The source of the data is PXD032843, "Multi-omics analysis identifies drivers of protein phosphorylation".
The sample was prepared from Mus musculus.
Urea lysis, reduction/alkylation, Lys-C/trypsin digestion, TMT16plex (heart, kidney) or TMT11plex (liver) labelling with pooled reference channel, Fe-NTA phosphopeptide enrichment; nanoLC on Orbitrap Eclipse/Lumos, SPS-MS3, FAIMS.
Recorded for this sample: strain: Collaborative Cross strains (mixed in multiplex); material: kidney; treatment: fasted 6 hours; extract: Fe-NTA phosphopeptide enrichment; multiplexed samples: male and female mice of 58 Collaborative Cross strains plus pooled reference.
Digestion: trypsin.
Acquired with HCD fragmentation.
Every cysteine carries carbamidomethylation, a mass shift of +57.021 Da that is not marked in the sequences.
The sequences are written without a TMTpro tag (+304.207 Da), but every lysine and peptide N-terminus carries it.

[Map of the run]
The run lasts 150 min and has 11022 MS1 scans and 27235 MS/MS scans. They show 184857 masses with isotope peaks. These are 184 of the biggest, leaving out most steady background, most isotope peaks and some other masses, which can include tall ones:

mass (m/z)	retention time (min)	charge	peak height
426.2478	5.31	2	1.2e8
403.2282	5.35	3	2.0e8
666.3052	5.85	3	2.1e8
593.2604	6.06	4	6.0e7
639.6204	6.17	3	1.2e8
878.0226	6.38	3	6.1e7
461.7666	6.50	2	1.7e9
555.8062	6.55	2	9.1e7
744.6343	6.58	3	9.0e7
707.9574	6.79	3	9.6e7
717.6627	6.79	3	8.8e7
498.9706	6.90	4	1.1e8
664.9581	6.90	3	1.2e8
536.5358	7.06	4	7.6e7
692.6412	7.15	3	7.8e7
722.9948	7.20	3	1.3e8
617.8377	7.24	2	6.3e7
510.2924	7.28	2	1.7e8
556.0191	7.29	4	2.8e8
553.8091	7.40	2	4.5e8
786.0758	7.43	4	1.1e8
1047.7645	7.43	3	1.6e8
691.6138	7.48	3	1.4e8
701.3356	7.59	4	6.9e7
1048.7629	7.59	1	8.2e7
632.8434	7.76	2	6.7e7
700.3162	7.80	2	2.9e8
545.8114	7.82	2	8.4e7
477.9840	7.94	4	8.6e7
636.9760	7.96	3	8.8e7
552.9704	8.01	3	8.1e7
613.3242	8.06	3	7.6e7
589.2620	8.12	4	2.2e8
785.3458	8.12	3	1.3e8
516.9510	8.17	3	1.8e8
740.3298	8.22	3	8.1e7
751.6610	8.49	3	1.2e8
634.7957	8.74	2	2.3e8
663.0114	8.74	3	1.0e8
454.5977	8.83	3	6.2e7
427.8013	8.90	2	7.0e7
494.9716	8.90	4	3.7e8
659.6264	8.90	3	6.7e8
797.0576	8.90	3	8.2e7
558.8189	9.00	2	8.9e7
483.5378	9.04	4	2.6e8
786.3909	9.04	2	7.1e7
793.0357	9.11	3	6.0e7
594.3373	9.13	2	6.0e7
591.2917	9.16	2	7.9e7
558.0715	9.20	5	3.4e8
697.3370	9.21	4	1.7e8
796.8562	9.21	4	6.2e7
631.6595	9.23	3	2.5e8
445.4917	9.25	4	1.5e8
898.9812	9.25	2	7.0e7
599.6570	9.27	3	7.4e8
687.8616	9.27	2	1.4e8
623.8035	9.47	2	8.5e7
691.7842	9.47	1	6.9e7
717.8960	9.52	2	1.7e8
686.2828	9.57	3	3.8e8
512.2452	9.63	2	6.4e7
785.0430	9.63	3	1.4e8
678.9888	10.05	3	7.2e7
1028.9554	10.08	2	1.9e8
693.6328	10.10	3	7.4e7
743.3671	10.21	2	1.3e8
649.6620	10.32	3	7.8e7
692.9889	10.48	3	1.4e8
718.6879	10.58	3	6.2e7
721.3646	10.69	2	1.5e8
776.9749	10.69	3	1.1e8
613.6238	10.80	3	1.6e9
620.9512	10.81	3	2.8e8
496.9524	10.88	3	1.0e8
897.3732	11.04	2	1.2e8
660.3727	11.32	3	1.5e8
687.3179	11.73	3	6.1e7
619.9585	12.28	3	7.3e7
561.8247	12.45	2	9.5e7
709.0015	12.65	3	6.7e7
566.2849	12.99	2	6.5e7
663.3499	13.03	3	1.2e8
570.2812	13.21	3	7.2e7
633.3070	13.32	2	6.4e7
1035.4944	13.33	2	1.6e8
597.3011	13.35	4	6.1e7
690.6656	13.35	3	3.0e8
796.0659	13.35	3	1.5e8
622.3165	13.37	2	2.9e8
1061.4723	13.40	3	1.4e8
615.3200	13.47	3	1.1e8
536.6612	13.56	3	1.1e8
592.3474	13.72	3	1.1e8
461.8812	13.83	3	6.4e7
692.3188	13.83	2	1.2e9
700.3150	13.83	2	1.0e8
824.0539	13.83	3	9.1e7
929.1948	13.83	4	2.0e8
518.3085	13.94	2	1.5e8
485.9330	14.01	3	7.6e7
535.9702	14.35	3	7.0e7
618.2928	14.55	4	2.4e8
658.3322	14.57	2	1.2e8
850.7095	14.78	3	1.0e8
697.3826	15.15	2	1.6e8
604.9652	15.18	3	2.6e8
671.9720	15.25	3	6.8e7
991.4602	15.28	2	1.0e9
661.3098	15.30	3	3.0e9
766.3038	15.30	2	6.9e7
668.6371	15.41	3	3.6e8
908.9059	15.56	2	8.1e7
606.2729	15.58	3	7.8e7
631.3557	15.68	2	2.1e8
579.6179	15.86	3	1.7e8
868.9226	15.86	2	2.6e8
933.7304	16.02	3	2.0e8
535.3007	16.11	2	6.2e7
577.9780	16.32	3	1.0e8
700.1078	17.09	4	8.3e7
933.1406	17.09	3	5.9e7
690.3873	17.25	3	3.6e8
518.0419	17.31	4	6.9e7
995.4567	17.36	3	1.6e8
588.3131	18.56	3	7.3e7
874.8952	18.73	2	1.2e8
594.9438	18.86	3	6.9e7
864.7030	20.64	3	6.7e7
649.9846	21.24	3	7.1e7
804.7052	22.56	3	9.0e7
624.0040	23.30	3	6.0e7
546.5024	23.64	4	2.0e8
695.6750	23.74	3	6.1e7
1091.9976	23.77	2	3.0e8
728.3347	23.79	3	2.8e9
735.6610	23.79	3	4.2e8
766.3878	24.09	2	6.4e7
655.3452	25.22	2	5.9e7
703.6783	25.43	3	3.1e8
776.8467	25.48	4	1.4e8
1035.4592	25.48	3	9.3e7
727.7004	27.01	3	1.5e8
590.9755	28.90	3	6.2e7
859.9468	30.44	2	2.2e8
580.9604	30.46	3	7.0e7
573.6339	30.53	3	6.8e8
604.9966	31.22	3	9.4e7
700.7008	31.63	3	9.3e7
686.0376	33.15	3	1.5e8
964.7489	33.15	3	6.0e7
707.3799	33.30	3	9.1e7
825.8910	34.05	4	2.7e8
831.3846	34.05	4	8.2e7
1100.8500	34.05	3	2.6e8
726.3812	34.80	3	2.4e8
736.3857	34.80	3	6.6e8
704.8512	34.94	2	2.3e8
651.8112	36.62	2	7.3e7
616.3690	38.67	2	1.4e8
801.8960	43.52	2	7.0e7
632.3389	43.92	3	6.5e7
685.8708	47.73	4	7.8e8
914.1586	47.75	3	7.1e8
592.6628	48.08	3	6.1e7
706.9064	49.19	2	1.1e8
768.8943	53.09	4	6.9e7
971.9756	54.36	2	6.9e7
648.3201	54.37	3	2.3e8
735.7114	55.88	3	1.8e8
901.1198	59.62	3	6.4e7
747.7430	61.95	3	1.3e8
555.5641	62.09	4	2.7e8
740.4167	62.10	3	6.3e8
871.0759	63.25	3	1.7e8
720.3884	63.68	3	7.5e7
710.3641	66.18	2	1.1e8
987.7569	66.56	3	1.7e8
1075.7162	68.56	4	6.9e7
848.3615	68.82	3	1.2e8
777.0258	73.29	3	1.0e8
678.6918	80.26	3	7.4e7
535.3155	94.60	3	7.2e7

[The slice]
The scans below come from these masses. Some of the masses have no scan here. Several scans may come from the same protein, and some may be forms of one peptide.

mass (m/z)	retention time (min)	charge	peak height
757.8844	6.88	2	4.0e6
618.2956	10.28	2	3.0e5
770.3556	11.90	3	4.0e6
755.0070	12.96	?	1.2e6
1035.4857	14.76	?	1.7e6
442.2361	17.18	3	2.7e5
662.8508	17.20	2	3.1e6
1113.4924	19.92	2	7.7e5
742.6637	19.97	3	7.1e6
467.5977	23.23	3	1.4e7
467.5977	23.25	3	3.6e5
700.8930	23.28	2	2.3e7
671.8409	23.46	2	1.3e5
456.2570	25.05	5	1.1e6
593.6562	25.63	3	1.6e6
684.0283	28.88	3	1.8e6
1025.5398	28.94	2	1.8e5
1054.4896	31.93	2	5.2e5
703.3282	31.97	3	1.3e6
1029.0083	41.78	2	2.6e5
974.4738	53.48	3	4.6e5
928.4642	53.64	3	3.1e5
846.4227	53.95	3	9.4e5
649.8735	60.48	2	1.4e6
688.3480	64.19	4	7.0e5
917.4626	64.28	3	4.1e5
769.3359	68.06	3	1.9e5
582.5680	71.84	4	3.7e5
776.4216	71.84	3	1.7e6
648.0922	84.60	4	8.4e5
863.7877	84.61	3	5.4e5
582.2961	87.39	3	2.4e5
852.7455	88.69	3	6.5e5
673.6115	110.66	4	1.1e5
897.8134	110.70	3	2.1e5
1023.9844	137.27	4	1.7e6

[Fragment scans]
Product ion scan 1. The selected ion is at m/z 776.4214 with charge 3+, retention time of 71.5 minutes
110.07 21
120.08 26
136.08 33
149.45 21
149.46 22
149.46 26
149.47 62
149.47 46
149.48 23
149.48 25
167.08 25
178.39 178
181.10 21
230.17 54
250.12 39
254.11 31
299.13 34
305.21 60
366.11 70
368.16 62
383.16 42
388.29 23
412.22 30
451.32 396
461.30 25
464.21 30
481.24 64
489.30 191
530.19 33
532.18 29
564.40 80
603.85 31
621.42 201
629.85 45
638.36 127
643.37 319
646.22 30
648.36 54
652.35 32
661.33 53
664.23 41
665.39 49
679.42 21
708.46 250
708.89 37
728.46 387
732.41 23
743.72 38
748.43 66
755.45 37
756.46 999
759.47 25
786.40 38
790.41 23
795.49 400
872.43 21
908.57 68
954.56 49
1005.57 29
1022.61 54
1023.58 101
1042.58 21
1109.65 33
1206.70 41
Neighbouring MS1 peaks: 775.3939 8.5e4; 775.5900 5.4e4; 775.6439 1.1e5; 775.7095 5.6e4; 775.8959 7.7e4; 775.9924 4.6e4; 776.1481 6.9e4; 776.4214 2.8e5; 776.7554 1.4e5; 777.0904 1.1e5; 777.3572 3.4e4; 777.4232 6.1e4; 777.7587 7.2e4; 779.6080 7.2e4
Annotated peaks: {"451.32": "y1 +K", "564.40": "y2 +L", "621.42": "y3 +G", "708.46": "y4 +S", "795.49": "y5 +S", "908.57": "y6 +L", "1022.61": "y7 +N", "1109.65": "y8 +S", "1206.70": "y9 +P", "603.85": "y9^2+", "786.40": "y12^2+ +PTS[Phospho]", "489.30": "b2 +PS", "643.37": "b4 +PG", "756.46": "b5 +I", "954.56": "b7 +PT", "638.36": "y10-H3PO4^2+", "1023.58": "b8-H3PO4", "461.30": "a2", "728.46": "a5", "299.13": "int PSN", "366.11": "int PTS[Phospho]", "412.22": "int PSNL", "664.23": "int PTS[Phospho]PSN", "305.21": "whole tag"}
Matches:
1) PSPGIPTS[Phospho]PSNLSSGLK (confident)
Source protein: Regulation of nuclear pre-mRNA domain-containing protein 2 (Rprd2, Q6NXI6)

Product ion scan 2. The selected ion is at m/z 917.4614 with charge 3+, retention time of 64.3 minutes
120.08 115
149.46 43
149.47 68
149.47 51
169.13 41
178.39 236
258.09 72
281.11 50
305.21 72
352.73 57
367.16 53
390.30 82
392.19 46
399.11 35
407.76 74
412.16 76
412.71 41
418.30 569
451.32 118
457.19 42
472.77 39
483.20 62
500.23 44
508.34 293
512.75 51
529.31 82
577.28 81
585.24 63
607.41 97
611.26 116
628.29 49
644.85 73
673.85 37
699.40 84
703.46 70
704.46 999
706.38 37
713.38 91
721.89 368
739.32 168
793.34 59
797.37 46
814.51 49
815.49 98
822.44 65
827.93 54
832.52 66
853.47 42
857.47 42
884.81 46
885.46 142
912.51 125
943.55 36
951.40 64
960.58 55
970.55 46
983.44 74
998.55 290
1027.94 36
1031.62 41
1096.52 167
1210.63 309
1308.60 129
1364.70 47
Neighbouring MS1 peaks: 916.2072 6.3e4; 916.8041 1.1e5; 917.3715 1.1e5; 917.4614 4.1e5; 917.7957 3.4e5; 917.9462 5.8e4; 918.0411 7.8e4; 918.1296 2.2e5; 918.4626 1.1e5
Annotated peaks: {"451.32": "y1 +K", "508.34": "y2 +G", "607.41": "y3 +V", "704.46": "y4 +P", "352.73": "y4^2+", "832.52": "y5 +Q", "960.58": "y6 +Q", "1031.62": "y7 +A", "644.85": "y9^2+ +PC", "721.89": "y11^2+ +PG", "827.93": "y13^2+ +PD", "418.30": "b1 +L", "797.37": "b4 +PS[Phospho]D", "983.44": "b6 +GE", "1096.52": "b7 +L", "1308.60": "b9 +PD", "815.49": "y5-NH3", "943.55": "y6-NH3", "713.38": "y11-NH3^2+", "699.40": "b4-H3PO4", "885.46": "b6-H3PO4", "998.55": "b7-H3PO4", "1210.63": "b9-H3PO4", "1364.70": "b11-H3PO4", "390.30": "a1", "258.09": "int PC", "367.16": "int PDPG", "412.16": "int PGPC", "457.19": "int PCAQ", "483.20": "int PGPCA", "585.24": "int PCAQQ", "611.26": "int PGPCAQ", "305.21": "whole tag"}
Matches:
1) LPS[Phospho]DGELPDPGPCAQQPVGK (confident)
Source protein: MKIAA4127 protein (Bltp3a, Q570Z6)

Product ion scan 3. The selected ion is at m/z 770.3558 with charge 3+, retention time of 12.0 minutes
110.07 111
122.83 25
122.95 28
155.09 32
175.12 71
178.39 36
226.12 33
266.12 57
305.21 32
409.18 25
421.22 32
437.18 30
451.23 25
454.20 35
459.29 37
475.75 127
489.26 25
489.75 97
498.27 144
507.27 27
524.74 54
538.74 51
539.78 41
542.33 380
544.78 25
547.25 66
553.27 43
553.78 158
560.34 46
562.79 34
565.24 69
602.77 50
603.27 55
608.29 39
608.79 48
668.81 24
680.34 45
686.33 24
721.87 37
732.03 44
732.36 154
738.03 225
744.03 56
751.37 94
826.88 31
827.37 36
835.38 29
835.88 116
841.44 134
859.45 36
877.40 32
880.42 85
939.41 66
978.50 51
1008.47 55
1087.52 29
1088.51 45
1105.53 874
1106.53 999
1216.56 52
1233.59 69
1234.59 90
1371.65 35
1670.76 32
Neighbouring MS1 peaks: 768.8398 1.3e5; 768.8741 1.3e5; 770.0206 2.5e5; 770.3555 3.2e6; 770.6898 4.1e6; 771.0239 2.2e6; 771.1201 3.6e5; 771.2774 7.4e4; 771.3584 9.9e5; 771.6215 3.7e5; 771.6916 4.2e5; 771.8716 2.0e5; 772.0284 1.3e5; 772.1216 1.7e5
Annotated peaks: {"175.12": "y1 +R", "451.23": "y3 +FE", "226.12": "y3^2+", "680.34": "y5 +TQ", "751.37": "y6 +A", "880.42": "y7 +E", "1008.47": "y8 +Q", "1105.53": "y9 +P", "553.27": "y9^2+", "1233.59": "y10 +Q", "835.38": "y14^2+", "459.29": "b2 +PG", "939.41": "b6", "538.74": "b7^2+ +H", "602.77": "b8^2+ +Q", "1087.52": "y9-H2O", "1088.51": "y9-NH3", "1216.56": "y10-NH3", "608.29": "y10-H2O^2+", "826.88": "y14-NH3^2+", "542.33": "b3-H3PO4", "841.44": "b6-H3PO4", "978.50": "b7-H3PO4", "489.75": "b7-H3PO4^2+", "553.78": "b8-H3PO4^2+", "266.12": "int HQ", "437.18": "int PSDH", "565.24": "int PSDHQ", "110.07": "imm. H", "305.21": "whole tag", "603.27": "b8^2+ isotope", "608.79": "y10-H2O^2+ isotope", "827.37": "y14-NH3^2+ isotope", "1106.53": "y9 isotope", "1234.59": "y10 isotope"}
Matches:
1) PGT[Phospho]PSDHQPQEATQFER (fairly confident)
2) PGTPS[Phospho]DHQPQEATQFER (doubtful)
These differ only in where the modification sits.
Source protein: GRB10-interacting GYF protein 2 (Gigyf2, Q6Y7W8)

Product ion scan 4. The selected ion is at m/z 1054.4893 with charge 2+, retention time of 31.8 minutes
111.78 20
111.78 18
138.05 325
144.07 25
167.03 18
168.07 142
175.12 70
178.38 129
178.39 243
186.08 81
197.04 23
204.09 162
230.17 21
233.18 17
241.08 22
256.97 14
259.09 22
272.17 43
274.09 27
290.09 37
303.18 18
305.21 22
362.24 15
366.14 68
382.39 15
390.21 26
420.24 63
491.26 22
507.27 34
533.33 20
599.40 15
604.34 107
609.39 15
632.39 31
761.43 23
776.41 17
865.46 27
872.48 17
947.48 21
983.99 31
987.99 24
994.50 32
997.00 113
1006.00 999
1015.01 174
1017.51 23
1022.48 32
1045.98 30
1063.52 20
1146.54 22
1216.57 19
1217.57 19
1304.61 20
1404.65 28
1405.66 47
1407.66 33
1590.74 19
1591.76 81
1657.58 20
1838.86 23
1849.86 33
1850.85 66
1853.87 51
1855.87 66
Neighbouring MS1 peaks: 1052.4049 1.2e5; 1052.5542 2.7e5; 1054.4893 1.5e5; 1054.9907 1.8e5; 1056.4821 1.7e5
Annotated peaks: {"175.12": "y1 +R", "303.18": "y2 +Q", "390.21": "y3 +S", "491.26": "y4 +T", "604.34": "y5 +L", "947.48": "y8 +VED", "420.24": "b1 +D", "507.27": "b2 +S", "865.46": "b6", "994.50": "b7 +E", "1216.57": "y11-H3PO4", "1404.65": "y13-H3PO4", "776.41": "b5-H2O", "1063.52": "b8-H3PO4", "1045.98": "precursor-NH3^2+", "305.21": "whole tag", "1217.57": "y11-H3PO4 isotope", "1405.66": "y13-H3PO4 isotope"}
Matches:
1) DSVTSAES[Phospho]VEDLTSQR (fairly confident)
Source protein: Leucine-rich repeat-containing protein 66 (Lrrc66, Q8K0B3)

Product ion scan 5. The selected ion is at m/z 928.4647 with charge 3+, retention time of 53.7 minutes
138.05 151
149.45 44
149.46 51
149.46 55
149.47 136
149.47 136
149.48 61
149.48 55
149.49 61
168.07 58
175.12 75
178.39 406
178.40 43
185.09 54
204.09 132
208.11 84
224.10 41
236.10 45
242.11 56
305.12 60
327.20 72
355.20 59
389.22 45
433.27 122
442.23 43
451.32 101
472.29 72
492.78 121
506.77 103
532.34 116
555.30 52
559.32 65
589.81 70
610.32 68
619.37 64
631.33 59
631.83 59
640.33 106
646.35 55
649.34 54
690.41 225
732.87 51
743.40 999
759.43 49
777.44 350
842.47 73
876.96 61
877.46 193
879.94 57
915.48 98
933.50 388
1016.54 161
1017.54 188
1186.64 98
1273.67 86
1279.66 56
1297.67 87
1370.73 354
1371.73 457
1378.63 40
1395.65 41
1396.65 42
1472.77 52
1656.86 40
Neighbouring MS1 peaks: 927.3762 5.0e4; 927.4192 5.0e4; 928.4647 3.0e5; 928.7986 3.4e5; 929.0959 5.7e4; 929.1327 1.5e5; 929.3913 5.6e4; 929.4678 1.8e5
Annotated peaks: {"175.12": "y1 +R", "472.29": "y4 +PLS", "559.32": "y5 +S", "646.35": "y6 +S", "743.40": "y7 +P", "842.47": "y8 +V", "1016.54": "y10 +SS", "1186.64": "y12 +GL", "1273.67": "y13 +S", "1370.73": "y14 +P", "876.96": "y18^2+", "433.27": "b1 +Q", "532.34": "b2 +V", "619.37": "b3 +S", "690.41": "b4 +A", "777.44": "b5 +S", "759.43": "b5-H2O", "933.50": "b7-H3PO4", "1395.65": "b11-H2O", "185.09": "int PS", "224.10": "int PSG-H2O", "242.11": "int PSG", "355.20": "int PSGL", "442.23": "int PSGLS", "1017.54": "y10 isotope", "1371.73": "y14 isotope", "1396.65": "b11-H2O isotope"}
Matches:
1) QVSASSS[Phospho]PPSTPSGLSSVPSSPLSR (leaning)
2) QVSASS[Phospho]SPPSTPSGLSSVPSSPLSR (doubtful)
These differ only in where the modification sits.
Source protein: Ataxin-7 (Atxn7, Q8R4I1)

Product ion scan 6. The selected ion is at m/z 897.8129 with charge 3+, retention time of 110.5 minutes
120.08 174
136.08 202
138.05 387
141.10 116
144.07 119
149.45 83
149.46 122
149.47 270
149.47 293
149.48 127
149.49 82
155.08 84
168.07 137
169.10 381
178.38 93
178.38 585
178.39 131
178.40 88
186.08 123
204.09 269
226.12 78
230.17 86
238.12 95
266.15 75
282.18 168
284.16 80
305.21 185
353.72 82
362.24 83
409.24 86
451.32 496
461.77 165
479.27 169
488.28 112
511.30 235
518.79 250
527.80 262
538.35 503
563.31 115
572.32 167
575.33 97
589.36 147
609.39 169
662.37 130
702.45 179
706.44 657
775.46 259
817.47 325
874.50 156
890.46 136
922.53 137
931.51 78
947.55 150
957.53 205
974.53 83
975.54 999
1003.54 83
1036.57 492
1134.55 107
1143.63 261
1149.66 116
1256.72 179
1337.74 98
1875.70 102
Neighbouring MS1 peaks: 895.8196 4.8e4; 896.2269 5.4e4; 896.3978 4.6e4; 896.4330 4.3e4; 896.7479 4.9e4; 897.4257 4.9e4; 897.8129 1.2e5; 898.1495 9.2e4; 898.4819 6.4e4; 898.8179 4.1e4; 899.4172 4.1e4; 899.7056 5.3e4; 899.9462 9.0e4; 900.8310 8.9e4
Annotated peaks: {"451.32": "y1 +K", "538.35": "y2 +S", "609.39": "y3 +A", "706.44": "y4 +P", "353.72": "y4^2+", "1134.55": "y8", "362.24": "b1 +G", "589.36": "b3 +LN", "702.45": "b4 +L", "817.47": "b5 +D", "874.50": "b6 +G", "975.54": "b7 +T", "1143.63": "b9 +PA", "1256.72": "b10 +L", "775.46": "y5-H3PO4", "922.53": "y6-H3PO4", "461.77": "y6-H3PO4^2+", "1036.57": "y8-H3PO4", "518.79": "y8-H3PO4^2+", "1149.66": "y9-H3PO4", "575.33": "y9-H3PO4^2+", "1337.74": "y11-H3PO4", "957.53": "b7-H2O", "947.55": "a7", "141.10": "int PA-CO", "169.10": "int PA", "282.18": "int PAL", "120.08": "imm. F", "305.21": "whole tag"}
Matches:
1) GLNLDGTPALSTLGGFS[Phospho]PASK (confident)
Source protein: Cyclin-L1 (Ccnl1, Q52KE7)

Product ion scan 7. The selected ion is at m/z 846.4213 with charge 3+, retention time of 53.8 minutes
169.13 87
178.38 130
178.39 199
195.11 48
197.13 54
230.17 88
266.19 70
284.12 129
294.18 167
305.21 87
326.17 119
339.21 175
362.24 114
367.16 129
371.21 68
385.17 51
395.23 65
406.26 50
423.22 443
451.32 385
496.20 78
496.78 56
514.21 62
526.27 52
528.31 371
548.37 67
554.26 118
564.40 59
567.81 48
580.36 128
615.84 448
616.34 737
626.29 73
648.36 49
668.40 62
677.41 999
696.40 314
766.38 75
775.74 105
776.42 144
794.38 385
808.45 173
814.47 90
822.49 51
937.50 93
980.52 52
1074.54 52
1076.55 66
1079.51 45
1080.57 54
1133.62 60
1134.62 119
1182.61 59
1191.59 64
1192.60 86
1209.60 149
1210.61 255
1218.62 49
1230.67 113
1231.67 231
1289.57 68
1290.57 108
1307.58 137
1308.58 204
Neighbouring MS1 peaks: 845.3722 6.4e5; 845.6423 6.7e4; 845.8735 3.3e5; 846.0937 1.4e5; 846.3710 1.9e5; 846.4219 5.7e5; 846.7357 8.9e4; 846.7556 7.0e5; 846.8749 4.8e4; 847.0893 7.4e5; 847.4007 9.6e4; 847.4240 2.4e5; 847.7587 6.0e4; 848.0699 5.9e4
Annotated peaks: {"451.32": "y1 +K", "580.36": "y2 +E", "677.41": "y3 +P", "339.21": "y3^2+", "808.45": "y4 +M", "937.50": "y5 +E", "1133.62": "y7 +PV", "1230.67": "y8 +P", "615.84": "y8^2+", "362.24": "b1 +G", "626.29": "b3 +PS[Phospho]", "794.38": "b5 +PA", "1307.58": "b10", "1079.51": "y17-H2O^2+", "528.31": "b3-H3PO4", "696.40": "b5-H3PO4", "1080.57": "b9-H3PO4", "1209.60": "b10-H3PO4", "1289.57": "b10-H2O", "766.38": "a5", "169.13": "int PV-CO", "195.11": "int PP", "197.13": "int PV", "284.12": "int PAD", "294.18": "int PPV", "326.17": "int PVE", "385.17": "int PADT", "423.22": "int EPPV", "514.21": "int PADTE", "554.26": "int PPVEM", "305.21": "whole tag", "1290.57": "b10-H2O isotope", "1308.58": "b10 isotope"}
Matches:
1) GPS[Phospho]PAPADTEPPVEMPEK (confident)
Source protein: Telomere length regulation protein TEL2 homolog (mKIAA0683, Q6ZQ70)

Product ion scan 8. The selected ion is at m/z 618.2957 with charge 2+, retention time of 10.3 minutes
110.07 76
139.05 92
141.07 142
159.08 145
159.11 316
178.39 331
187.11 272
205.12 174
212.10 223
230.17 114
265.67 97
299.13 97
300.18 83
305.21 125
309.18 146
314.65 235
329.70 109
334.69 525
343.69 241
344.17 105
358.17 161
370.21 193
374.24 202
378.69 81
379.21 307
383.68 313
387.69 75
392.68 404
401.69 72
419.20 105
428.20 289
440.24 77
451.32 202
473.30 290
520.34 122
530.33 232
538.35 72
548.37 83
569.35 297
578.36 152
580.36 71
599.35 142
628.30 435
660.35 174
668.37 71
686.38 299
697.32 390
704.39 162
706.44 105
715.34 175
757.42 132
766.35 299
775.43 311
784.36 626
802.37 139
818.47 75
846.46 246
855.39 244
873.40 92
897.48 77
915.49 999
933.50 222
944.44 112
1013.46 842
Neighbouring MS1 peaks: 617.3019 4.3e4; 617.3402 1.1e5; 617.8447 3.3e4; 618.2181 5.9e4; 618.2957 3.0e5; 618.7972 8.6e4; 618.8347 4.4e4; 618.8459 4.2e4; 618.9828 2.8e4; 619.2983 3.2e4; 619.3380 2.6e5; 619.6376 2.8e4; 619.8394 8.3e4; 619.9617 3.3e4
Annotated peaks: {"205.12": "y2 +VS", "628.30": "b3 +S[Phospho]VG", "715.34": "b4 +S", "802.37": "b5 +S", "873.40": "b6 +A", "944.44": "b7 +A", "187.11": "y2-H2O", "473.30": "b2-H3PO4", "530.33": "b3-H3PO4", "697.32": "b4-H2O", "704.39": "b5-H3PO4", "784.36": "b5-H2O", "775.43": "b6-H3PO4", "855.39": "b6-H2O", "846.46": "b7-H3PO4", "933.50": "b8-H3PO4", "1013.46": "b8-H2O", "305.21": "whole tag"}
Matches:
1) S[Phospho]VGSSAASVS (fairly confident)
Source protein: Isoform 2 of SH3 and multiple ankyrin repeat domains protein 3 (Shank3, Q4ACU6-2)

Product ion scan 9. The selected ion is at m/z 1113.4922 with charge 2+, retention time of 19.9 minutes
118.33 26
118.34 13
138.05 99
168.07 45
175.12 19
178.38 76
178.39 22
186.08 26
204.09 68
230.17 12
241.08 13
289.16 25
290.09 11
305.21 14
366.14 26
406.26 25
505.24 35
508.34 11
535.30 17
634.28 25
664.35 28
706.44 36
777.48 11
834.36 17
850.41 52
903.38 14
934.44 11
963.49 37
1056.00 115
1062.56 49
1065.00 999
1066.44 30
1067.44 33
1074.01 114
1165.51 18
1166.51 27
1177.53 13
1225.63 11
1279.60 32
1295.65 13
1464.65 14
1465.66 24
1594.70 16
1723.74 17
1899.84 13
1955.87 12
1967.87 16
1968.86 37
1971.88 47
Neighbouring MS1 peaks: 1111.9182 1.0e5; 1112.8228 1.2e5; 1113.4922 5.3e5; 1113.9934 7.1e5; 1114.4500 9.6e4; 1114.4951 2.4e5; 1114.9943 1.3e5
Annotated peaks: {"175.12": "y1 +R", "289.16": "y2 +N", "505.24": "y4 +SE", "634.28": "y5 +E", "834.36": "y7 +AE", "406.26": "b1 +T", "535.30": "b2 +E", "664.35": "b3 +E", "850.41": "b5 +GE", "963.49": "b6 +I", "1062.56": "b7 +V", "1225.63": "b8 +Y", "903.38": "y8-H3PO4", "1066.44": "y9-H3PO4", "1165.51": "y10-H3PO4", "1464.65": "y13-H3PO4", "305.21": "whole tag", "1067.44": "y9-H3PO4 isotope", "1465.66": "y13-H3PO4 isotope"}
Matches:
1) TEEGEIVYS[Phospho]AEESENR (confident)
Source protein: Heterogeneous nuclear ribonucleoprotein L-like (Hnrnpll, Q921F4)

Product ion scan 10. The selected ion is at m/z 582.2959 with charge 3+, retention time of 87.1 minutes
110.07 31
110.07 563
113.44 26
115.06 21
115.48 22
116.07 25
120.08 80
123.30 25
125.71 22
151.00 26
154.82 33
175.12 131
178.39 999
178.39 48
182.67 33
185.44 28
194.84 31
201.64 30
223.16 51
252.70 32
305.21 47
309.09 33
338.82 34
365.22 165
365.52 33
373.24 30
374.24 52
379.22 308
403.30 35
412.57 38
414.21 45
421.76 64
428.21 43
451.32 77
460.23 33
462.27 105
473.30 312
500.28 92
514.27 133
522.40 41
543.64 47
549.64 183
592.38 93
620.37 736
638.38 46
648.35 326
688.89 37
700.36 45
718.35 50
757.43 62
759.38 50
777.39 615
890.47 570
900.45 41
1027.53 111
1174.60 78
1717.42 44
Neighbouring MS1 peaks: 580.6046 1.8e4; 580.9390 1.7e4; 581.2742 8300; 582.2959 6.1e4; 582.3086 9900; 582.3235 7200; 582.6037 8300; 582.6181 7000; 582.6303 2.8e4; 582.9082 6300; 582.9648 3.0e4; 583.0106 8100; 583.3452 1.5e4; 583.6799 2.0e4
Annotated peaks: {"175.12": "y1 +R", "462.27": "y4 +SSI", "648.35": "y5 +W", "777.39": "y6 +E", "890.47": "y7 +I", "1027.53": "y8 +H", "514.27": "y8^2+", "1174.60": "y9 +F", "718.35": "b3 +S[Phospho]VF", "428.21": "b4^2+ +H", "759.38": "y6-H2O", "473.30": "b2-H3PO4", "620.37": "b3-H3PO4", "757.43": "b4-H3PO4", "379.22": "b4-H3PO4^2+", "500.28": "b6-H3PO4^2+", "549.64": "precursor-H3PO4^3+", "110.07": "imm. H", "120.08": "imm. F", "305.21": "whole tag"}
Matches:
1) S[Phospho]VFHIEWSSIR (confident)
Source protein: Urea transporter 2 (Slc14a2, Q8R4T9)

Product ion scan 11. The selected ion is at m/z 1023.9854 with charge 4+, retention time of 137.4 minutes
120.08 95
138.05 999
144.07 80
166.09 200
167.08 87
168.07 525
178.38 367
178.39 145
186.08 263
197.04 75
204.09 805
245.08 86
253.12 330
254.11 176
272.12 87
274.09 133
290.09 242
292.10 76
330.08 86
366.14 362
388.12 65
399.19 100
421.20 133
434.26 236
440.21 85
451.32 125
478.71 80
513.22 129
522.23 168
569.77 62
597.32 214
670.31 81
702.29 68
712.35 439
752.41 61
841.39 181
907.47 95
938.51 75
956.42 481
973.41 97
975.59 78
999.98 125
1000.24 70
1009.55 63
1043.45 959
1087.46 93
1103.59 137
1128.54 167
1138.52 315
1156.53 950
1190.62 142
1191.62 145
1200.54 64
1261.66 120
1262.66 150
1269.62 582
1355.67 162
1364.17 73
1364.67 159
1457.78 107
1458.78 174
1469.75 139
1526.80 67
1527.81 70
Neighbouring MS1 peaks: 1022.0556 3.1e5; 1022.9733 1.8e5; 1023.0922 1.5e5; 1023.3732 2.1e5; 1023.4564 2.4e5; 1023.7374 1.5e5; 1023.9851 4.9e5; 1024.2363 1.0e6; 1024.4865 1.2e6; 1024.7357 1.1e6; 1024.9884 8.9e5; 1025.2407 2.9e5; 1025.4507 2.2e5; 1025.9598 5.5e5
Annotated peaks: {"166.09": "y1 +F", "253.12": "y2 +S", "907.47": "y8", "1103.59": "y10 +PV", "1190.62": "y11 +S", "1261.66": "y12 +A", "1457.78": "y14 +PV", "434.26": "b1 +E", "597.32": "b2 +Y", "712.35": "b3 +D", "841.39": "b4 +E", "956.42": "b5 +D", "1043.45": "b6 +S", "1156.53": "b7 +L", "1269.62": "b8 +I", "1526.80": "y15-H3PO4", "1138.52": "b7-H2O", "1128.54": "a7", "245.08": "int DE", "254.11": "int PSS-H2O", "272.12": "int PSS", "399.19": "int PATE", "440.21": "int PSSPA", "120.08": "imm. F", "1191.62": "y11 isotope", "1262.66": "y12 isotope", "1458.78": "y14 isotope", "1527.81": "y15-H3PO4 isotope"}
Matches:
1) EYDEDSLIPSSPATETSDNIS[Phospho]PVASPVHTGFLVSF (tentative)
2) EYDEDSLIPSS[Phospho]PATETSDNISPVASPVHTGFLVSF (tentative)
3) EYDEDSLIPS[Phospho]SPATETSDNISPVASPVHTGFLVSF (doubtful)
4) EYDEDSLIPSSPATETS[Phospho]DNISPVASPVHTGFLVSF (doubtful)
These differ only in where the modification sits.
Source protein: Ankyrin-1 (Ank1, Q02357)

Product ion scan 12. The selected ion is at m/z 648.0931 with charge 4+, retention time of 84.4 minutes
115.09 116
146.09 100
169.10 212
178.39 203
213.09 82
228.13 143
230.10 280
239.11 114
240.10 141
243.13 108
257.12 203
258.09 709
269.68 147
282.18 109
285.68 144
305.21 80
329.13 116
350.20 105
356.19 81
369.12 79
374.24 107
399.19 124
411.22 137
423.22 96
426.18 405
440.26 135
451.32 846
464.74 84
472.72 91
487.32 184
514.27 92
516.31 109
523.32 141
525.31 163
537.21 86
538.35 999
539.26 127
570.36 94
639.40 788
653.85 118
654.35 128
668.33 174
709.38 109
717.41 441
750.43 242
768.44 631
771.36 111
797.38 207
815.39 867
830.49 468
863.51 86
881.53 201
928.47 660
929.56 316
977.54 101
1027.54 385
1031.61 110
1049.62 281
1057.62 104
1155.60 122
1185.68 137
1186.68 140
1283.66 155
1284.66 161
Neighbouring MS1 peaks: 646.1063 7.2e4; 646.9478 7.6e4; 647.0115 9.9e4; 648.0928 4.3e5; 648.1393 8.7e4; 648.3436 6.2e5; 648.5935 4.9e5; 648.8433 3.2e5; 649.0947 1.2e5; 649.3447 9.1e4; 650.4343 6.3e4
Annotated peaks: {"451.32": "y1 +K", "538.35": "y2 +S", "269.68": "y2^2+", "639.40": "y3 +T", "768.44": "y4 +E", "881.53": "y5 +I", "1049.62": "y7 +PA", "525.31": "y7^2+", "653.85": "y9^2+ +PC", "815.39": "b4", "928.47": "b5 +L", "1027.54": "b6 +V", "1155.60": "b7 +Q", "1283.66": "b8 +Q", "750.43": "y4-H2O", "863.51": "y5-H2O", "1031.61": "y7-H2O", "516.31": "y7-H2O^2+", "487.32": "b2-H3PO4", "668.33": "b3-H2O", "717.41": "b4-H3PO4", "797.38": "b4-H2O", "830.49": "b5-H3PO4", "929.56": "b6-H3PO4", "1057.62": "b7-H3PO4", "1185.68": "b8-H3PO4", "169.10": "int PA", "228.13": "int VQ", "230.10": "int PC-CO", "243.13": "int EL", "257.12": "int QQ", "258.09": "int PC", "282.18": "int PAI", "329.13": "int CPA", "356.19": "int VQQ", "411.22": "int PAIE", "426.18": "int PCPA", "539.26": "int PCPAI", "305.21": "whole tag", "654.35": "y9^2+ isotope", "1186.68": "b8-H3PO4 isotope", "1284.66": "b8 isotope"}
Matches:
1) S[Phospho]LTELVQQPCPAIETSK (confident)
Source protein: Homeobox protein cut-like 1 (Cux1, P53564)

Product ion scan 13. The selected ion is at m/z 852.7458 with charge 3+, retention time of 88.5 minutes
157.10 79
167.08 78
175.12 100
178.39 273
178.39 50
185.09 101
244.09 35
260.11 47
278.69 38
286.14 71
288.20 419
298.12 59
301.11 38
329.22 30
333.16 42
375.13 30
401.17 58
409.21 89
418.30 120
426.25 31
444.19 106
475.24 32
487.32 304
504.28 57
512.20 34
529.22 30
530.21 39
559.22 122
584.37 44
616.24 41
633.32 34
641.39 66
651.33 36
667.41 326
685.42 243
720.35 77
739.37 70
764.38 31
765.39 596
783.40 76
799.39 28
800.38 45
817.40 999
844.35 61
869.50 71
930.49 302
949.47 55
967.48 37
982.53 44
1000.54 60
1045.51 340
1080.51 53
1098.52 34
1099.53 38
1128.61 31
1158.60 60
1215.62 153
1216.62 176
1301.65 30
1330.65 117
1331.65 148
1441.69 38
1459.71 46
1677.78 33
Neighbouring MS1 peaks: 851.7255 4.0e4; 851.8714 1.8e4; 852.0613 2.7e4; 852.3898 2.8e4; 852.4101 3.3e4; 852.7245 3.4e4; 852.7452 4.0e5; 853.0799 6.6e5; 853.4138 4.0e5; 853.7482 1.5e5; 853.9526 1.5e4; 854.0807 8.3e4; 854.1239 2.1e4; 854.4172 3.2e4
Annotated peaks: {"175.12": "y1 +R", "288.20": "y2 +L", "504.28": "y4 +TD", "633.32": "y5 +E", "720.35": "y6 +S", "817.40": "y7 +P", "409.21": "y7^2+", "930.49": "y8 +L", "1045.51": "y9 +D", "1158.60": "y10 +L", "1215.62": "y11 +G", "1330.65": "y12 +D", "418.30": "b1 +L", "783.40": "b4 +S[Phospho]PT", "967.48": "b6 +PS", "1098.52": "b7 +M", "799.39": "y7-H2O", "800.38": "y7-NH3", "1441.69": "y13-NH3", "487.32": "b2-H3PO4", "584.37": "b3-H3PO4", "685.42": "b4-H3PO4", "765.39": "b4-H2O", "869.50": "b6-H3PO4", "949.47": "b6-H2O", "1000.54": "b7-H3PO4", "1080.51": "b7-H2O", "1128.61": "b8-H3PO4", "157.10": "int PS-CO", "167.08": "int PS-H2O", "185.09": "int PS", "244.09": "int QD", "260.11": "int MQ", "286.14": "int TPS", "301.11": "int QDG", "375.13": "int MQD", "401.17": "int DGLD", "444.19": "int PSMQ", "530.21": "int PSETD", "559.22": "int PSMQD", "616.24": "int PSMQDG", "1099.53": "b7 isotope", "1216.62": "y11 isotope", "1331.65": "y12 isotope"}
Matches:
1) LS[Phospho]PTPSMQDGLDLPSETDLR (confident)
Source protein: Cyclin-L1 (Ccnl1, Q52KE7)

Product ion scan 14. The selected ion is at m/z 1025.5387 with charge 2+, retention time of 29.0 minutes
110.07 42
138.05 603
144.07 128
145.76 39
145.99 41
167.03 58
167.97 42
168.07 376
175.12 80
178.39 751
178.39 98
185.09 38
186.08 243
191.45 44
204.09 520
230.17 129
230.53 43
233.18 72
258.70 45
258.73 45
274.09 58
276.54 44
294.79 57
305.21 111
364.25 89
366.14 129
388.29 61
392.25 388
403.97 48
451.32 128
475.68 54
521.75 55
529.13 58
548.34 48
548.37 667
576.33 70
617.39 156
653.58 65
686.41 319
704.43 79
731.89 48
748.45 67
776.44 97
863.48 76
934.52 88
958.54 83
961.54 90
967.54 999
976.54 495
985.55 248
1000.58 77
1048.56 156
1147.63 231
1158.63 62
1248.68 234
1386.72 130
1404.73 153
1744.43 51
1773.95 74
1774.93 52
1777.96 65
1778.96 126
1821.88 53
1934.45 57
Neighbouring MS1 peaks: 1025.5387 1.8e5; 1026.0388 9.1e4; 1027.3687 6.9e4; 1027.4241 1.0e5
Annotated peaks: {"451.32": "y1 +K", "548.37": "y2 +P", "392.25": "b1 +S", "576.33": "b3 +PS", "776.44": "b5 +SL", "863.48": "b6 +S", "934.52": "b7 +A", "1048.56": "b8 +N", "1147.63": "b9 +V", "1248.68": "b10 +T", "617.39": "y3-H3PO4", "704.43": "y4-H3PO4", "1404.73": "b12-H3PO4", "364.25": "a1", "748.45": "a5", "976.54": "precursor-H3PO4^2+", "305.21": "whole tag"}
Matches:
1) SPSSLSANVTSS[Phospho]PK (fairly confident)
Source protein: Ubiquitin carboxyl-terminal hydrolase 32 (Usp32, F8VPZ3)

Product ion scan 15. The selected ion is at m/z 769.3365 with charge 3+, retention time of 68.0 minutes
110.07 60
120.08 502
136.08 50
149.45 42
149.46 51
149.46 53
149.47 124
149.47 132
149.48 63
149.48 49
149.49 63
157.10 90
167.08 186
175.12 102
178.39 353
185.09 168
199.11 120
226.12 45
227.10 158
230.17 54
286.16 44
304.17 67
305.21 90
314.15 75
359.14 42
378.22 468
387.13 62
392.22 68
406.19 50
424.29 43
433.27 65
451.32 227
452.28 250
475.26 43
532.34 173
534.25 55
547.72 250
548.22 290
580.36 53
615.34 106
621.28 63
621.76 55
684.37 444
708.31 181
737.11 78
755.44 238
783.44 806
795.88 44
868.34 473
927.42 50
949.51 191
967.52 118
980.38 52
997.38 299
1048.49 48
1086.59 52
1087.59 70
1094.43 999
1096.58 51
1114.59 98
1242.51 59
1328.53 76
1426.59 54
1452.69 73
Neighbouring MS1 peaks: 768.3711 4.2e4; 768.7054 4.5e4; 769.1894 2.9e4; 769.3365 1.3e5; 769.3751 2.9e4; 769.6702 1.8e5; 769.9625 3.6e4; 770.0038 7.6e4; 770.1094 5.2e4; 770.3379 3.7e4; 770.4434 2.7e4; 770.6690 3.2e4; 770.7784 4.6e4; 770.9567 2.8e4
Annotated peaks: {"175.12": "y1 +R", "406.19": "y3 +CA", "534.25": "y4 +Q", "621.28": "y5 +S", "708.31": "y6 +S", "868.34": "y7 +C", "997.38": "y8 +E", "1094.43": "y9 +P", "547.72": "y9^2+", "1328.53": "y11 +SF", "452.28": "b1 +F", "615.34": "b2 +Y", "684.37": "b3-H3PO4", "783.44": "b4-H3PO4", "967.52": "b6-H3PO4", "1114.59": "b7-H3PO4", "424.29": "a1", "157.10": "int PS-CO", "167.08": "int PS-H2O", "185.09": "int PS", "199.11": "int PE-CO", "227.10": "int PE", "387.13": "int PEC", "120.08": "imm. F", "136.08": "imm. Y", "305.21": "whole tag", "548.22": "y9^2+ isotope"}
Matches:
1) FYS[Phospho]VPSFPECSSQCAR (confident)
Source protein: Histidine decarboxylase (Hdc, P23738)

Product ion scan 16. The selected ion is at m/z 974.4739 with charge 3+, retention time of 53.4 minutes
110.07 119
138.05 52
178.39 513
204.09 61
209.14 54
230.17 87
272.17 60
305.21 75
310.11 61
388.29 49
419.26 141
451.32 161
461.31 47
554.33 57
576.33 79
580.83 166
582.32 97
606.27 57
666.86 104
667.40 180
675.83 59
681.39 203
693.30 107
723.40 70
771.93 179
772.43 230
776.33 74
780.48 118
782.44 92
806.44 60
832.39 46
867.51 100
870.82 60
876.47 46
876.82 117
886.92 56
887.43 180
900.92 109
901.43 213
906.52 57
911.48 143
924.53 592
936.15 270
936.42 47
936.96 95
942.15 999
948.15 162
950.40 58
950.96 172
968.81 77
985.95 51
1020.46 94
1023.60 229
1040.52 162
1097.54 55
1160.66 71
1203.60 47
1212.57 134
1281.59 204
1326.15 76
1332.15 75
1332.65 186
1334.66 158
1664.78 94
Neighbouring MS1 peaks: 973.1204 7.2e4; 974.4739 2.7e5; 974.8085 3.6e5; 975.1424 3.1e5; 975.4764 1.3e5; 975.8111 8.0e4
Annotated peaks: {"451.32": "y1 +K", "667.40": "y3 +SE", "780.48": "y4 +L", "867.51": "y5 +S", "924.53": "y6 +G", "1023.60": "y7 +V", "1160.66": "y8 +H", "580.83": "y8^2+", "666.86": "y10^2+ +GD", "723.40": "y11^2+ +L", "771.93": "y12^2+ +P", "419.26": "b1 +N", "582.32": "b2 +Y", "681.39": "b3 +V", "782.44": "b4 +T", "911.48": "b5 +E", "1040.52": "b6 +E", "1097.54": "b7 +G", "1212.57": "b8 +D", "906.52": "y6-H2O", "806.44": "y13-H3PO4^2+", "1281.59": "b9-H3PO4", "900.92": "b14-H3PO4^2+", "554.33": "a2", "310.11": "int GDH", "110.07": "imm. H", "305.21": "whole tag", "772.43": "y12^2+ isotope", "901.43": "b14-H3PO4^2+ isotope"}
Matches:
1) NYVTEEGDS[Phospho]PLGDHVGSLSEK (confident)
Source protein: SH2/SH3 adapter protein Nck1 (Nck1, Q99M51)

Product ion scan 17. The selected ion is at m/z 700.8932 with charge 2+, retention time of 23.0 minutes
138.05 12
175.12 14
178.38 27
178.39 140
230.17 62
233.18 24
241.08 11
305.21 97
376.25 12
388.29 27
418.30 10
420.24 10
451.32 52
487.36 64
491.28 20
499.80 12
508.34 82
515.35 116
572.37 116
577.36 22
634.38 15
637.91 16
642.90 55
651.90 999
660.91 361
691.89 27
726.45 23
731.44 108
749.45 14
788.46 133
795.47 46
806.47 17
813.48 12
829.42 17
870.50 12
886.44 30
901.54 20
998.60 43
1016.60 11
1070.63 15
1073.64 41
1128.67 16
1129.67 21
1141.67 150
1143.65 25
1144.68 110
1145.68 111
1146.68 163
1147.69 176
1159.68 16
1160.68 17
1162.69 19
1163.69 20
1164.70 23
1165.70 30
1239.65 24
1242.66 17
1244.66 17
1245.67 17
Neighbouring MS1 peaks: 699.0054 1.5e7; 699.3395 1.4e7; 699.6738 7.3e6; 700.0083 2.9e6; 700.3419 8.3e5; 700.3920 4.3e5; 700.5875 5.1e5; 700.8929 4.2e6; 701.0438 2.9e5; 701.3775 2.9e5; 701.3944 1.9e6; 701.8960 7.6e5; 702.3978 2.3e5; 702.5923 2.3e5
Annotated peaks: {"451.32": "y1 +K", "508.34": "y2 +G", "829.42": "y5 +PGS[Phospho]", "886.44": "y6 +G", "515.35": "b2 +PL", "572.37": "b3 +G", "726.45": "b5 +PG", "577.36": "y3-H3PO4", "634.38": "y4-H3PO4", "731.44": "y5-H3PO4", "788.46": "y6-H3PO4", "901.54": "y7-H3PO4", "795.47": "b6-H3PO4", "487.36": "a2", "651.90": "precursor-H3PO4^2+", "691.89": "precursor-H2O^2+", "305.21": "whole tag"}
Matches:
1) PLGPGS[Phospho]GK (confident)
Source protein: Cytochrome P450 4B1 (Cyp4b1, Q64462)

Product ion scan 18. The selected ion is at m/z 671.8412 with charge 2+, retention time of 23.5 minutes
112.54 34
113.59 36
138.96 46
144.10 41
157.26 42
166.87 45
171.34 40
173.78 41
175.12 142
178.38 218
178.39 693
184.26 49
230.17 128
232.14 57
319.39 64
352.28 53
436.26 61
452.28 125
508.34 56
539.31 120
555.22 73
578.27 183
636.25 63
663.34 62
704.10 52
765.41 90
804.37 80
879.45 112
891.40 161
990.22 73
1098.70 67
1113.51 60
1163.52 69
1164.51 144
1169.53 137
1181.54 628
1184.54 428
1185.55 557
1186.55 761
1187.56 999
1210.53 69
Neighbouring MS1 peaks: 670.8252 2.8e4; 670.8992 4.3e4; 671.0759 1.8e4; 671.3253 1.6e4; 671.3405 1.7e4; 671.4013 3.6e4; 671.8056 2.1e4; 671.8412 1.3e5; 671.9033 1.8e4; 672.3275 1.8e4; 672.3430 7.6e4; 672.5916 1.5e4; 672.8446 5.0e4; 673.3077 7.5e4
Annotated peaks: {"175.12": "y1 +R", "232.14": "y2 +G", "578.27": "y5 +NMT", "804.37": "y7 +PE", "891.40": "y8 +S", "452.28": "b1 +F", "539.31": "b2 +S", "765.41": "b4 +PE", "879.45": "b5 +N"}
Matches:
1) FSPENMTGR (confident)
Source protein: Cytochrome P450 4B1 (Cyp4b1, Q64462)

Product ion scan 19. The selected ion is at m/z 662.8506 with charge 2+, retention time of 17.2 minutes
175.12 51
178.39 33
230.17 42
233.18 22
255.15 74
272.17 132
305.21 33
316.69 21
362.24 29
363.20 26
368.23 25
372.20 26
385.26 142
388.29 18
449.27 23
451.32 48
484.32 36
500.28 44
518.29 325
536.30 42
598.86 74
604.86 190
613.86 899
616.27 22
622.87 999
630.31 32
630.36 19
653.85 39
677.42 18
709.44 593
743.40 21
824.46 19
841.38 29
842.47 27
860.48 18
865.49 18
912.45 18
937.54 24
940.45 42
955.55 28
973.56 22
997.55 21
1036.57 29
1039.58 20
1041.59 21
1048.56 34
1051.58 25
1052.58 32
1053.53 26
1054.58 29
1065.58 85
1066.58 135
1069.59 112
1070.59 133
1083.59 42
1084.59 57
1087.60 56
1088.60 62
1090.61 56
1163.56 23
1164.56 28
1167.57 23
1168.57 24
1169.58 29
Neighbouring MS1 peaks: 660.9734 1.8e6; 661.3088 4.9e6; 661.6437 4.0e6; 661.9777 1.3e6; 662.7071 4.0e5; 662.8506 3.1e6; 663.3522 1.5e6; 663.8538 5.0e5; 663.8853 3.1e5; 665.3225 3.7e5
Annotated peaks: {"175.12": "y1 +R", "272.17": "y2 +P", "385.26": "y3 +L", "484.32": "y4 +V", "709.44": "y6 +PQ", "362.24": "b1 +G", "449.27": "b2 +S", "616.27": "b3 +S[Phospho]", "841.38": "b5 +PQ", "940.45": "b6 +V", "1053.53": "b7 +L", "255.15": "y2-NH3", "368.23": "y3-NH3", "865.49": "y8-H3PO4", "518.29": "b3-H3PO4", "743.40": "b5-H3PO4", "842.47": "b6-H3PO4", "955.55": "b7-H3PO4", "912.45": "a6", "613.86": "precursor-H3PO4^2+", "653.85": "precursor-H2O^2+", "305.21": "whole tag"}
Matches:
1) GSS[Phospho]PQVLPR (confident)
Source protein: Immunoglobulin superfamily member 11 (Igsf11, P0C673)

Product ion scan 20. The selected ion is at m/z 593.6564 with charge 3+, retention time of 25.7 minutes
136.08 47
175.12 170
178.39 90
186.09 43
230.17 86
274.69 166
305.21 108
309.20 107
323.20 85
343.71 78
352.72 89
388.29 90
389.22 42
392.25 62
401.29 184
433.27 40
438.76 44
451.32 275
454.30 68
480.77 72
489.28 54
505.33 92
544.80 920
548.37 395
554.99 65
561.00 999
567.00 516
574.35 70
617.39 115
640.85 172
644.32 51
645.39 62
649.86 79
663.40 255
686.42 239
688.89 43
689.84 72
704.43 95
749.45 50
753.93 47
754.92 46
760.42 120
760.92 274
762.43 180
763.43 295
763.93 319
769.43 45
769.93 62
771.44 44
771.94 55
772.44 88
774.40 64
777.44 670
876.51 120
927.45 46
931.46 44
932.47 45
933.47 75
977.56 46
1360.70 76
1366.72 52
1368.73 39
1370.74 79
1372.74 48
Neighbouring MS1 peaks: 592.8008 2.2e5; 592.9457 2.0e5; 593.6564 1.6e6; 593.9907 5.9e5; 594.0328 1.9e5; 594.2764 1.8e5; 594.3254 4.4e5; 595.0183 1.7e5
Relative to scan 14, this peptide measures about 271.12 Da lighter. Shared peaks include that scan's b1, y1 and y2. Shifted by that mass: that scan's b5 to 505.33 (b2 here), b7 to 663.40 (b4 here), b8 to 777.44 (b5 here), b9 to 876.51 (b6 here), b10 to 977.56 (b7 here).
Annotated peaks: {"451.32": "y1 +K", "548.37": "y2 +P", "274.69": "y2^2+", "392.25": "b1 +S", "505.33": "b2 +L", "663.40": "b4 +SA", "777.44": "b5 +N", "876.51": "b6 +V", "977.56": "b7 +T", "617.39": "y3-H3PO4", "309.20": "y3-H3PO4^2+", "704.43": "y4-H3PO4", "352.72": "y4-H3PO4^2+", "574.35": "b3-H2O", "645.39": "b4-H2O", "749.45": "a5", "561.00": "precursor-H3PO4^3+", "186.09": "int AN", "305.21": "whole tag"}
Matches:
1) SLSANVTSS[Phospho]PK (confident)
Source protein: Ubiquitin carboxyl-terminal hydrolase 32 (Usp32, F8VPZ3)

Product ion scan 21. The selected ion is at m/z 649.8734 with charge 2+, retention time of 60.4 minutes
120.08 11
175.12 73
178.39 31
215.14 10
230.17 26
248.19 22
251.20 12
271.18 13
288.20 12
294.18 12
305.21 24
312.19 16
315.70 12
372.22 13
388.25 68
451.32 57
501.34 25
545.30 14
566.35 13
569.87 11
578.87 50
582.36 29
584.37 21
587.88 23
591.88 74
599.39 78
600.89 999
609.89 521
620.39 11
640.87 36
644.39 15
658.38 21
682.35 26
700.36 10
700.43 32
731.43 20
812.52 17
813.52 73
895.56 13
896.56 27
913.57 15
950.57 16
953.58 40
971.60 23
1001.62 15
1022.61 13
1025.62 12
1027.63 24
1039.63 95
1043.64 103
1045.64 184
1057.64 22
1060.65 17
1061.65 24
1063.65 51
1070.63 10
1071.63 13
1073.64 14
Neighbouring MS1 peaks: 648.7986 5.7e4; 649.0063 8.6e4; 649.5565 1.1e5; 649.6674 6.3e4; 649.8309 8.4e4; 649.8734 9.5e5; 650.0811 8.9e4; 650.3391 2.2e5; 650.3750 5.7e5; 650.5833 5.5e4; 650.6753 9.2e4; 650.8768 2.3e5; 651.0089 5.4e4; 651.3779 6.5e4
Annotated peaks: {"175.12": "y1 +R", "288.20": "y2 +L", "599.39": "y5 +PLT", "700.43": "y6 +T", "813.52": "y7 +L", "700.36": "b3 +T[Phospho]LT", "271.18": "y2-NH3", "372.22": "y3-NH3", "582.36": "y5-NH3", "501.34": "b2-H3PO4", "682.35": "b3-H2O", "812.52": "b5-H3PO4", "913.57": "b6-H3PO4", "600.89": "precursor-H3PO4^2+", "640.87": "precursor-H2O^2+", "215.14": "int LT", "294.18": "int LTP-H2O", "312.19": "int LTP", "305.21": "whole tag"}
Matches:
1) T[Phospho]LTPLTLR (confident)
Source protein: Ankyrin-1 (Ank1, Q02357)

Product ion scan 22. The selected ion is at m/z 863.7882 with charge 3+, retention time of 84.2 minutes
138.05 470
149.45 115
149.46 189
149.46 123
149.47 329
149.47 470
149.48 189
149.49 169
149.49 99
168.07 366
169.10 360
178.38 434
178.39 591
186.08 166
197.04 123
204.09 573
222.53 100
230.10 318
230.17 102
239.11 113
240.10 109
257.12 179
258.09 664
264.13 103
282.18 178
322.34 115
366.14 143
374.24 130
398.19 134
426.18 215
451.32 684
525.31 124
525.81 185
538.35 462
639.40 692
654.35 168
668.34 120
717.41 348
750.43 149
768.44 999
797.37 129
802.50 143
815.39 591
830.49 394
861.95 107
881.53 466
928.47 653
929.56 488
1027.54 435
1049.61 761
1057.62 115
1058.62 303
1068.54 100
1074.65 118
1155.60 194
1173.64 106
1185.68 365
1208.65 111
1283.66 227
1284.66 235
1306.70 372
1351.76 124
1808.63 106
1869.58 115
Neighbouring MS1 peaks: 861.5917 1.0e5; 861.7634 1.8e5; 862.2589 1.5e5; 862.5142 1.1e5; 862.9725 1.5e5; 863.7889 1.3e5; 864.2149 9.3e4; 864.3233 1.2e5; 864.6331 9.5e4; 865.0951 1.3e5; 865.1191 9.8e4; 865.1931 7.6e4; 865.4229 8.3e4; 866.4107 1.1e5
Same neutral mass as scan 12, at another charge and at about the same time. Recurring here: scan 12's b8, y1, y2, y3, y4, y5, y7 and y7^2+.
Annotated peaks: {"451.32": "y1 +K", "538.35": "y2 +S", "639.40": "y3 +T", "768.44": "y4 +E", "881.53": "y5 +I", "1049.61": "y7 +PA", "525.31": "y7^2+", "1306.70": "y9 +PC", "815.39": "b4", "928.47": "b5 +L", "1027.54": "b6 +V", "1155.60": "b7 +Q", "1283.66": "b8 +Q", "750.43": "y4-H2O", "668.34": "b3-H2O", "717.41": "b4-H3PO4", "797.37": "b4-H2O", "830.49": "b5-H3PO4", "929.56": "b6-H3PO4", "1057.62": "b7-H3PO4", "1185.68": "b8-H3PO4", "169.10": "int PA", "230.10": "int PC-CO", "257.12": "int QQ", "258.09": "int PC", "282.18": "int PAI", "426.18": "int PCPA", "1284.66": "b8 isotope"}
Matches:
1) S[Phospho]LTELVQQPCPAIETSK (fairly confident)
Source protein: Homeobox protein cut-like 1 (Cux1, P53564)

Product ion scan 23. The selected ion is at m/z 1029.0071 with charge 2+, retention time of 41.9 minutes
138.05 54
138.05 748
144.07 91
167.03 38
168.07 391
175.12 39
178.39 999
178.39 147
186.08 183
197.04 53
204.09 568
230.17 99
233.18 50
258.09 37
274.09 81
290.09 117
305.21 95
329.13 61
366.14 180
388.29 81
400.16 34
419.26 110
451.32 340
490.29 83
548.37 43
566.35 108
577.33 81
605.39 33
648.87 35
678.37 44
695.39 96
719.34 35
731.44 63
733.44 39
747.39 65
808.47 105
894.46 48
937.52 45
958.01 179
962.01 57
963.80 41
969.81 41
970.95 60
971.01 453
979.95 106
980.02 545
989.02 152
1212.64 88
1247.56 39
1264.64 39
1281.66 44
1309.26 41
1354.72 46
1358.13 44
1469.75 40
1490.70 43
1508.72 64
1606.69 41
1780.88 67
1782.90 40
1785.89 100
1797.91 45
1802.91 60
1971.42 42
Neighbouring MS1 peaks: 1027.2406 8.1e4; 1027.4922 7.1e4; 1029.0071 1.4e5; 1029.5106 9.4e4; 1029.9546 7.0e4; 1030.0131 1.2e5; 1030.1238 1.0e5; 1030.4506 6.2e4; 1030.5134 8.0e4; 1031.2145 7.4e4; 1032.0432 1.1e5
Annotated peaks: {"451.32": "y1 +K", "566.35": "y2 +D", "695.39": "y3 +E", "808.47": "y4 +L", "937.52": "y5 +E", "1212.64": "y7 +FQ", "419.26": "b1 +N", "490.29": "b2 +A", "577.33": "b3 +S", "678.37": "b4 +T", "1606.69": "b11", "1281.66": "y8-H3PO4", "1469.75": "y10-H3PO4", "747.39": "b5-H3PO4", "894.46": "b6-H3PO4", "1264.64": "b9-H3PO4", "1508.72": "b11-H3PO4", "980.02": "precursor-H3PO4^2+", "305.21": "whole tag"}
Matches:
1) NASTS[Phospho]FQELEDK (confident)
Source protein: DnaJ homolog subfamily C member 2 (Dnajc2, P54103)

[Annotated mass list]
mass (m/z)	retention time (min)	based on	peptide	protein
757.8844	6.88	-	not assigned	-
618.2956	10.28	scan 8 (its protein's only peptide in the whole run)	S[Phospho]VGSSAASVS	Shank3 (rests on one peptide)
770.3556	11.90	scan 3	PGT[Phospho]PSDHQPQEATQFER (site uncertain)	Gigyf2
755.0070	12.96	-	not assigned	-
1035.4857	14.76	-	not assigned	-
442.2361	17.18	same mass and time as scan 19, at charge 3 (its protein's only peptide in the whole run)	GSS[Phospho]PQVLPR	Igsf11 (rests on one peptide)
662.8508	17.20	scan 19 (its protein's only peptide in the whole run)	GSS[Phospho]PQVLPR	Igsf11 (rests on one peptide)
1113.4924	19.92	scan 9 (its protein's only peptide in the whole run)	TEEGEIVYS[Phospho]AEESENR	Hnrnpll (rests on one peptide)
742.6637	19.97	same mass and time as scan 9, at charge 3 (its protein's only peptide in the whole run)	TEEGEIVYS[Phospho]AEESENR	Hnrnpll (rests on one peptide)
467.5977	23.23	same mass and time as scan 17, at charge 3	PLGPGS[Phospho]GK	Cyp4b1
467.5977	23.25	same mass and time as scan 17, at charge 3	PLGPGS[Phospho]GK	Cyp4b1
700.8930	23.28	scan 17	PLGPGS[Phospho]GK	Cyp4b1
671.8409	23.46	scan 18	FSPENMTGR	Cyp4b1
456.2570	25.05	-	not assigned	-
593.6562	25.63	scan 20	SLSANVTSS[Phospho]PK	Usp32
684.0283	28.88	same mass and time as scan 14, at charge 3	SPSSLSANVTSS[Phospho]PK	Usp32
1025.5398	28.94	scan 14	SPSSLSANVTSS[Phospho]PK	Usp32
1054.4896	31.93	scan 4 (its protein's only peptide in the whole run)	DSVTSAES[Phospho]VEDLTSQR	Lrrc66 (rests on one peptide)
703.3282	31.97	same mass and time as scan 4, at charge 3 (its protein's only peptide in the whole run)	DSVTSAES[Phospho]VEDLTSQR	Lrrc66 (rests on one peptide)
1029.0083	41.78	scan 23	NASTS[Phospho]FQELEDK	Dnajc2
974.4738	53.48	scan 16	NYVTEEGDS[Phospho]PLGDHVGSLSEK	Nck1
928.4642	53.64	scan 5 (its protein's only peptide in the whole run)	QVSASSS[Phospho]PPSTPSGLSSVPSSPLSR (site uncertain)	Atxn7 (rests on one peptide)
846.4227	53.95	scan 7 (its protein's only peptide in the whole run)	GPS[Phospho]PAPADTEPPVEMPEK	Telomere length regulation protein TEL2 homolog (Q6ZQ70) (rests on one peptide)
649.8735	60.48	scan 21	T[Phospho]LTPLTLR	Ank1
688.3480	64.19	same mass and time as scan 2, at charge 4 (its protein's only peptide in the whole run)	LPS[Phospho]DGELPDPGPCAQQPVGK	Bltp3a (rests on one peptide)
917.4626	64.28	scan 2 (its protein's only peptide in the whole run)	LPS[Phospho]DGELPDPGPCAQQPVGK	Bltp3a (rests on one peptide)
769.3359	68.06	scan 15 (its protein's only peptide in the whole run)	FYS[Phospho]VPSFPECSSQCAR	Hdc (rests on one peptide)
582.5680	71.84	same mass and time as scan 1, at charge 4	PSPGIPTS[Phospho]PSNLSSGLK	Rprd2
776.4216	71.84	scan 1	PSPGIPTS[Phospho]PSNLSSGLK	Rprd2
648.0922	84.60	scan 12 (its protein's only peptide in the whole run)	S[Phospho]LTELVQQPCPAIETSK	Cux1 (rests on one peptide)
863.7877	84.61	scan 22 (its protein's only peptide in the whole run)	S[Phospho]LTELVQQPCPAIETSK	Cux1 (rests on one peptide)
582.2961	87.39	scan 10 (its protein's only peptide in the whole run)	S[Phospho]VFHIEWSSIR	Slc14a2 (rests on one peptide)
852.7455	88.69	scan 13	LS[Phospho]PTPSMQDGLDLPSETDLR	Ccnl1
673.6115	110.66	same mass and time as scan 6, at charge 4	GLNLDGTPALSTLGGFS[Phospho]PASK	Ccnl1
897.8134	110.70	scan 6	GLNLDGTPALSTLGGFS[Phospho]PASK	Ccnl1
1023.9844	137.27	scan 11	EYDEDSLIPSSPATETSDNIS[Phospho]PVASPVHTGFLVSF (site uncertain)	Ank1

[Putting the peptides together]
- Scans 6 and 13: 2 peptides of Cyclin-L1 (Ccnl1, Q52KE7). These scans cover residues 70-89 and 325-345 of its 532 residues.
- Scans 11 and 21: 2 peptides of Ankyrin-1 (Ank1, Q02357). These scans cover residues 879-913 and 1374-1381 of its 1862 residues.
- Scans 14 and 20: 2 peptides of Ubiquitin carboxyl-terminal hydrolase 32 (Usp32, F8VPZ3). These scans cover residues 1361-1374 of its 1604 residues.
- Scans 17 and 18: 2 peptides of Cytochrome P450 4B1 (Cyp4b1, Q64462). These scans cover residues 430-438 and 504-511 of its 511 residues.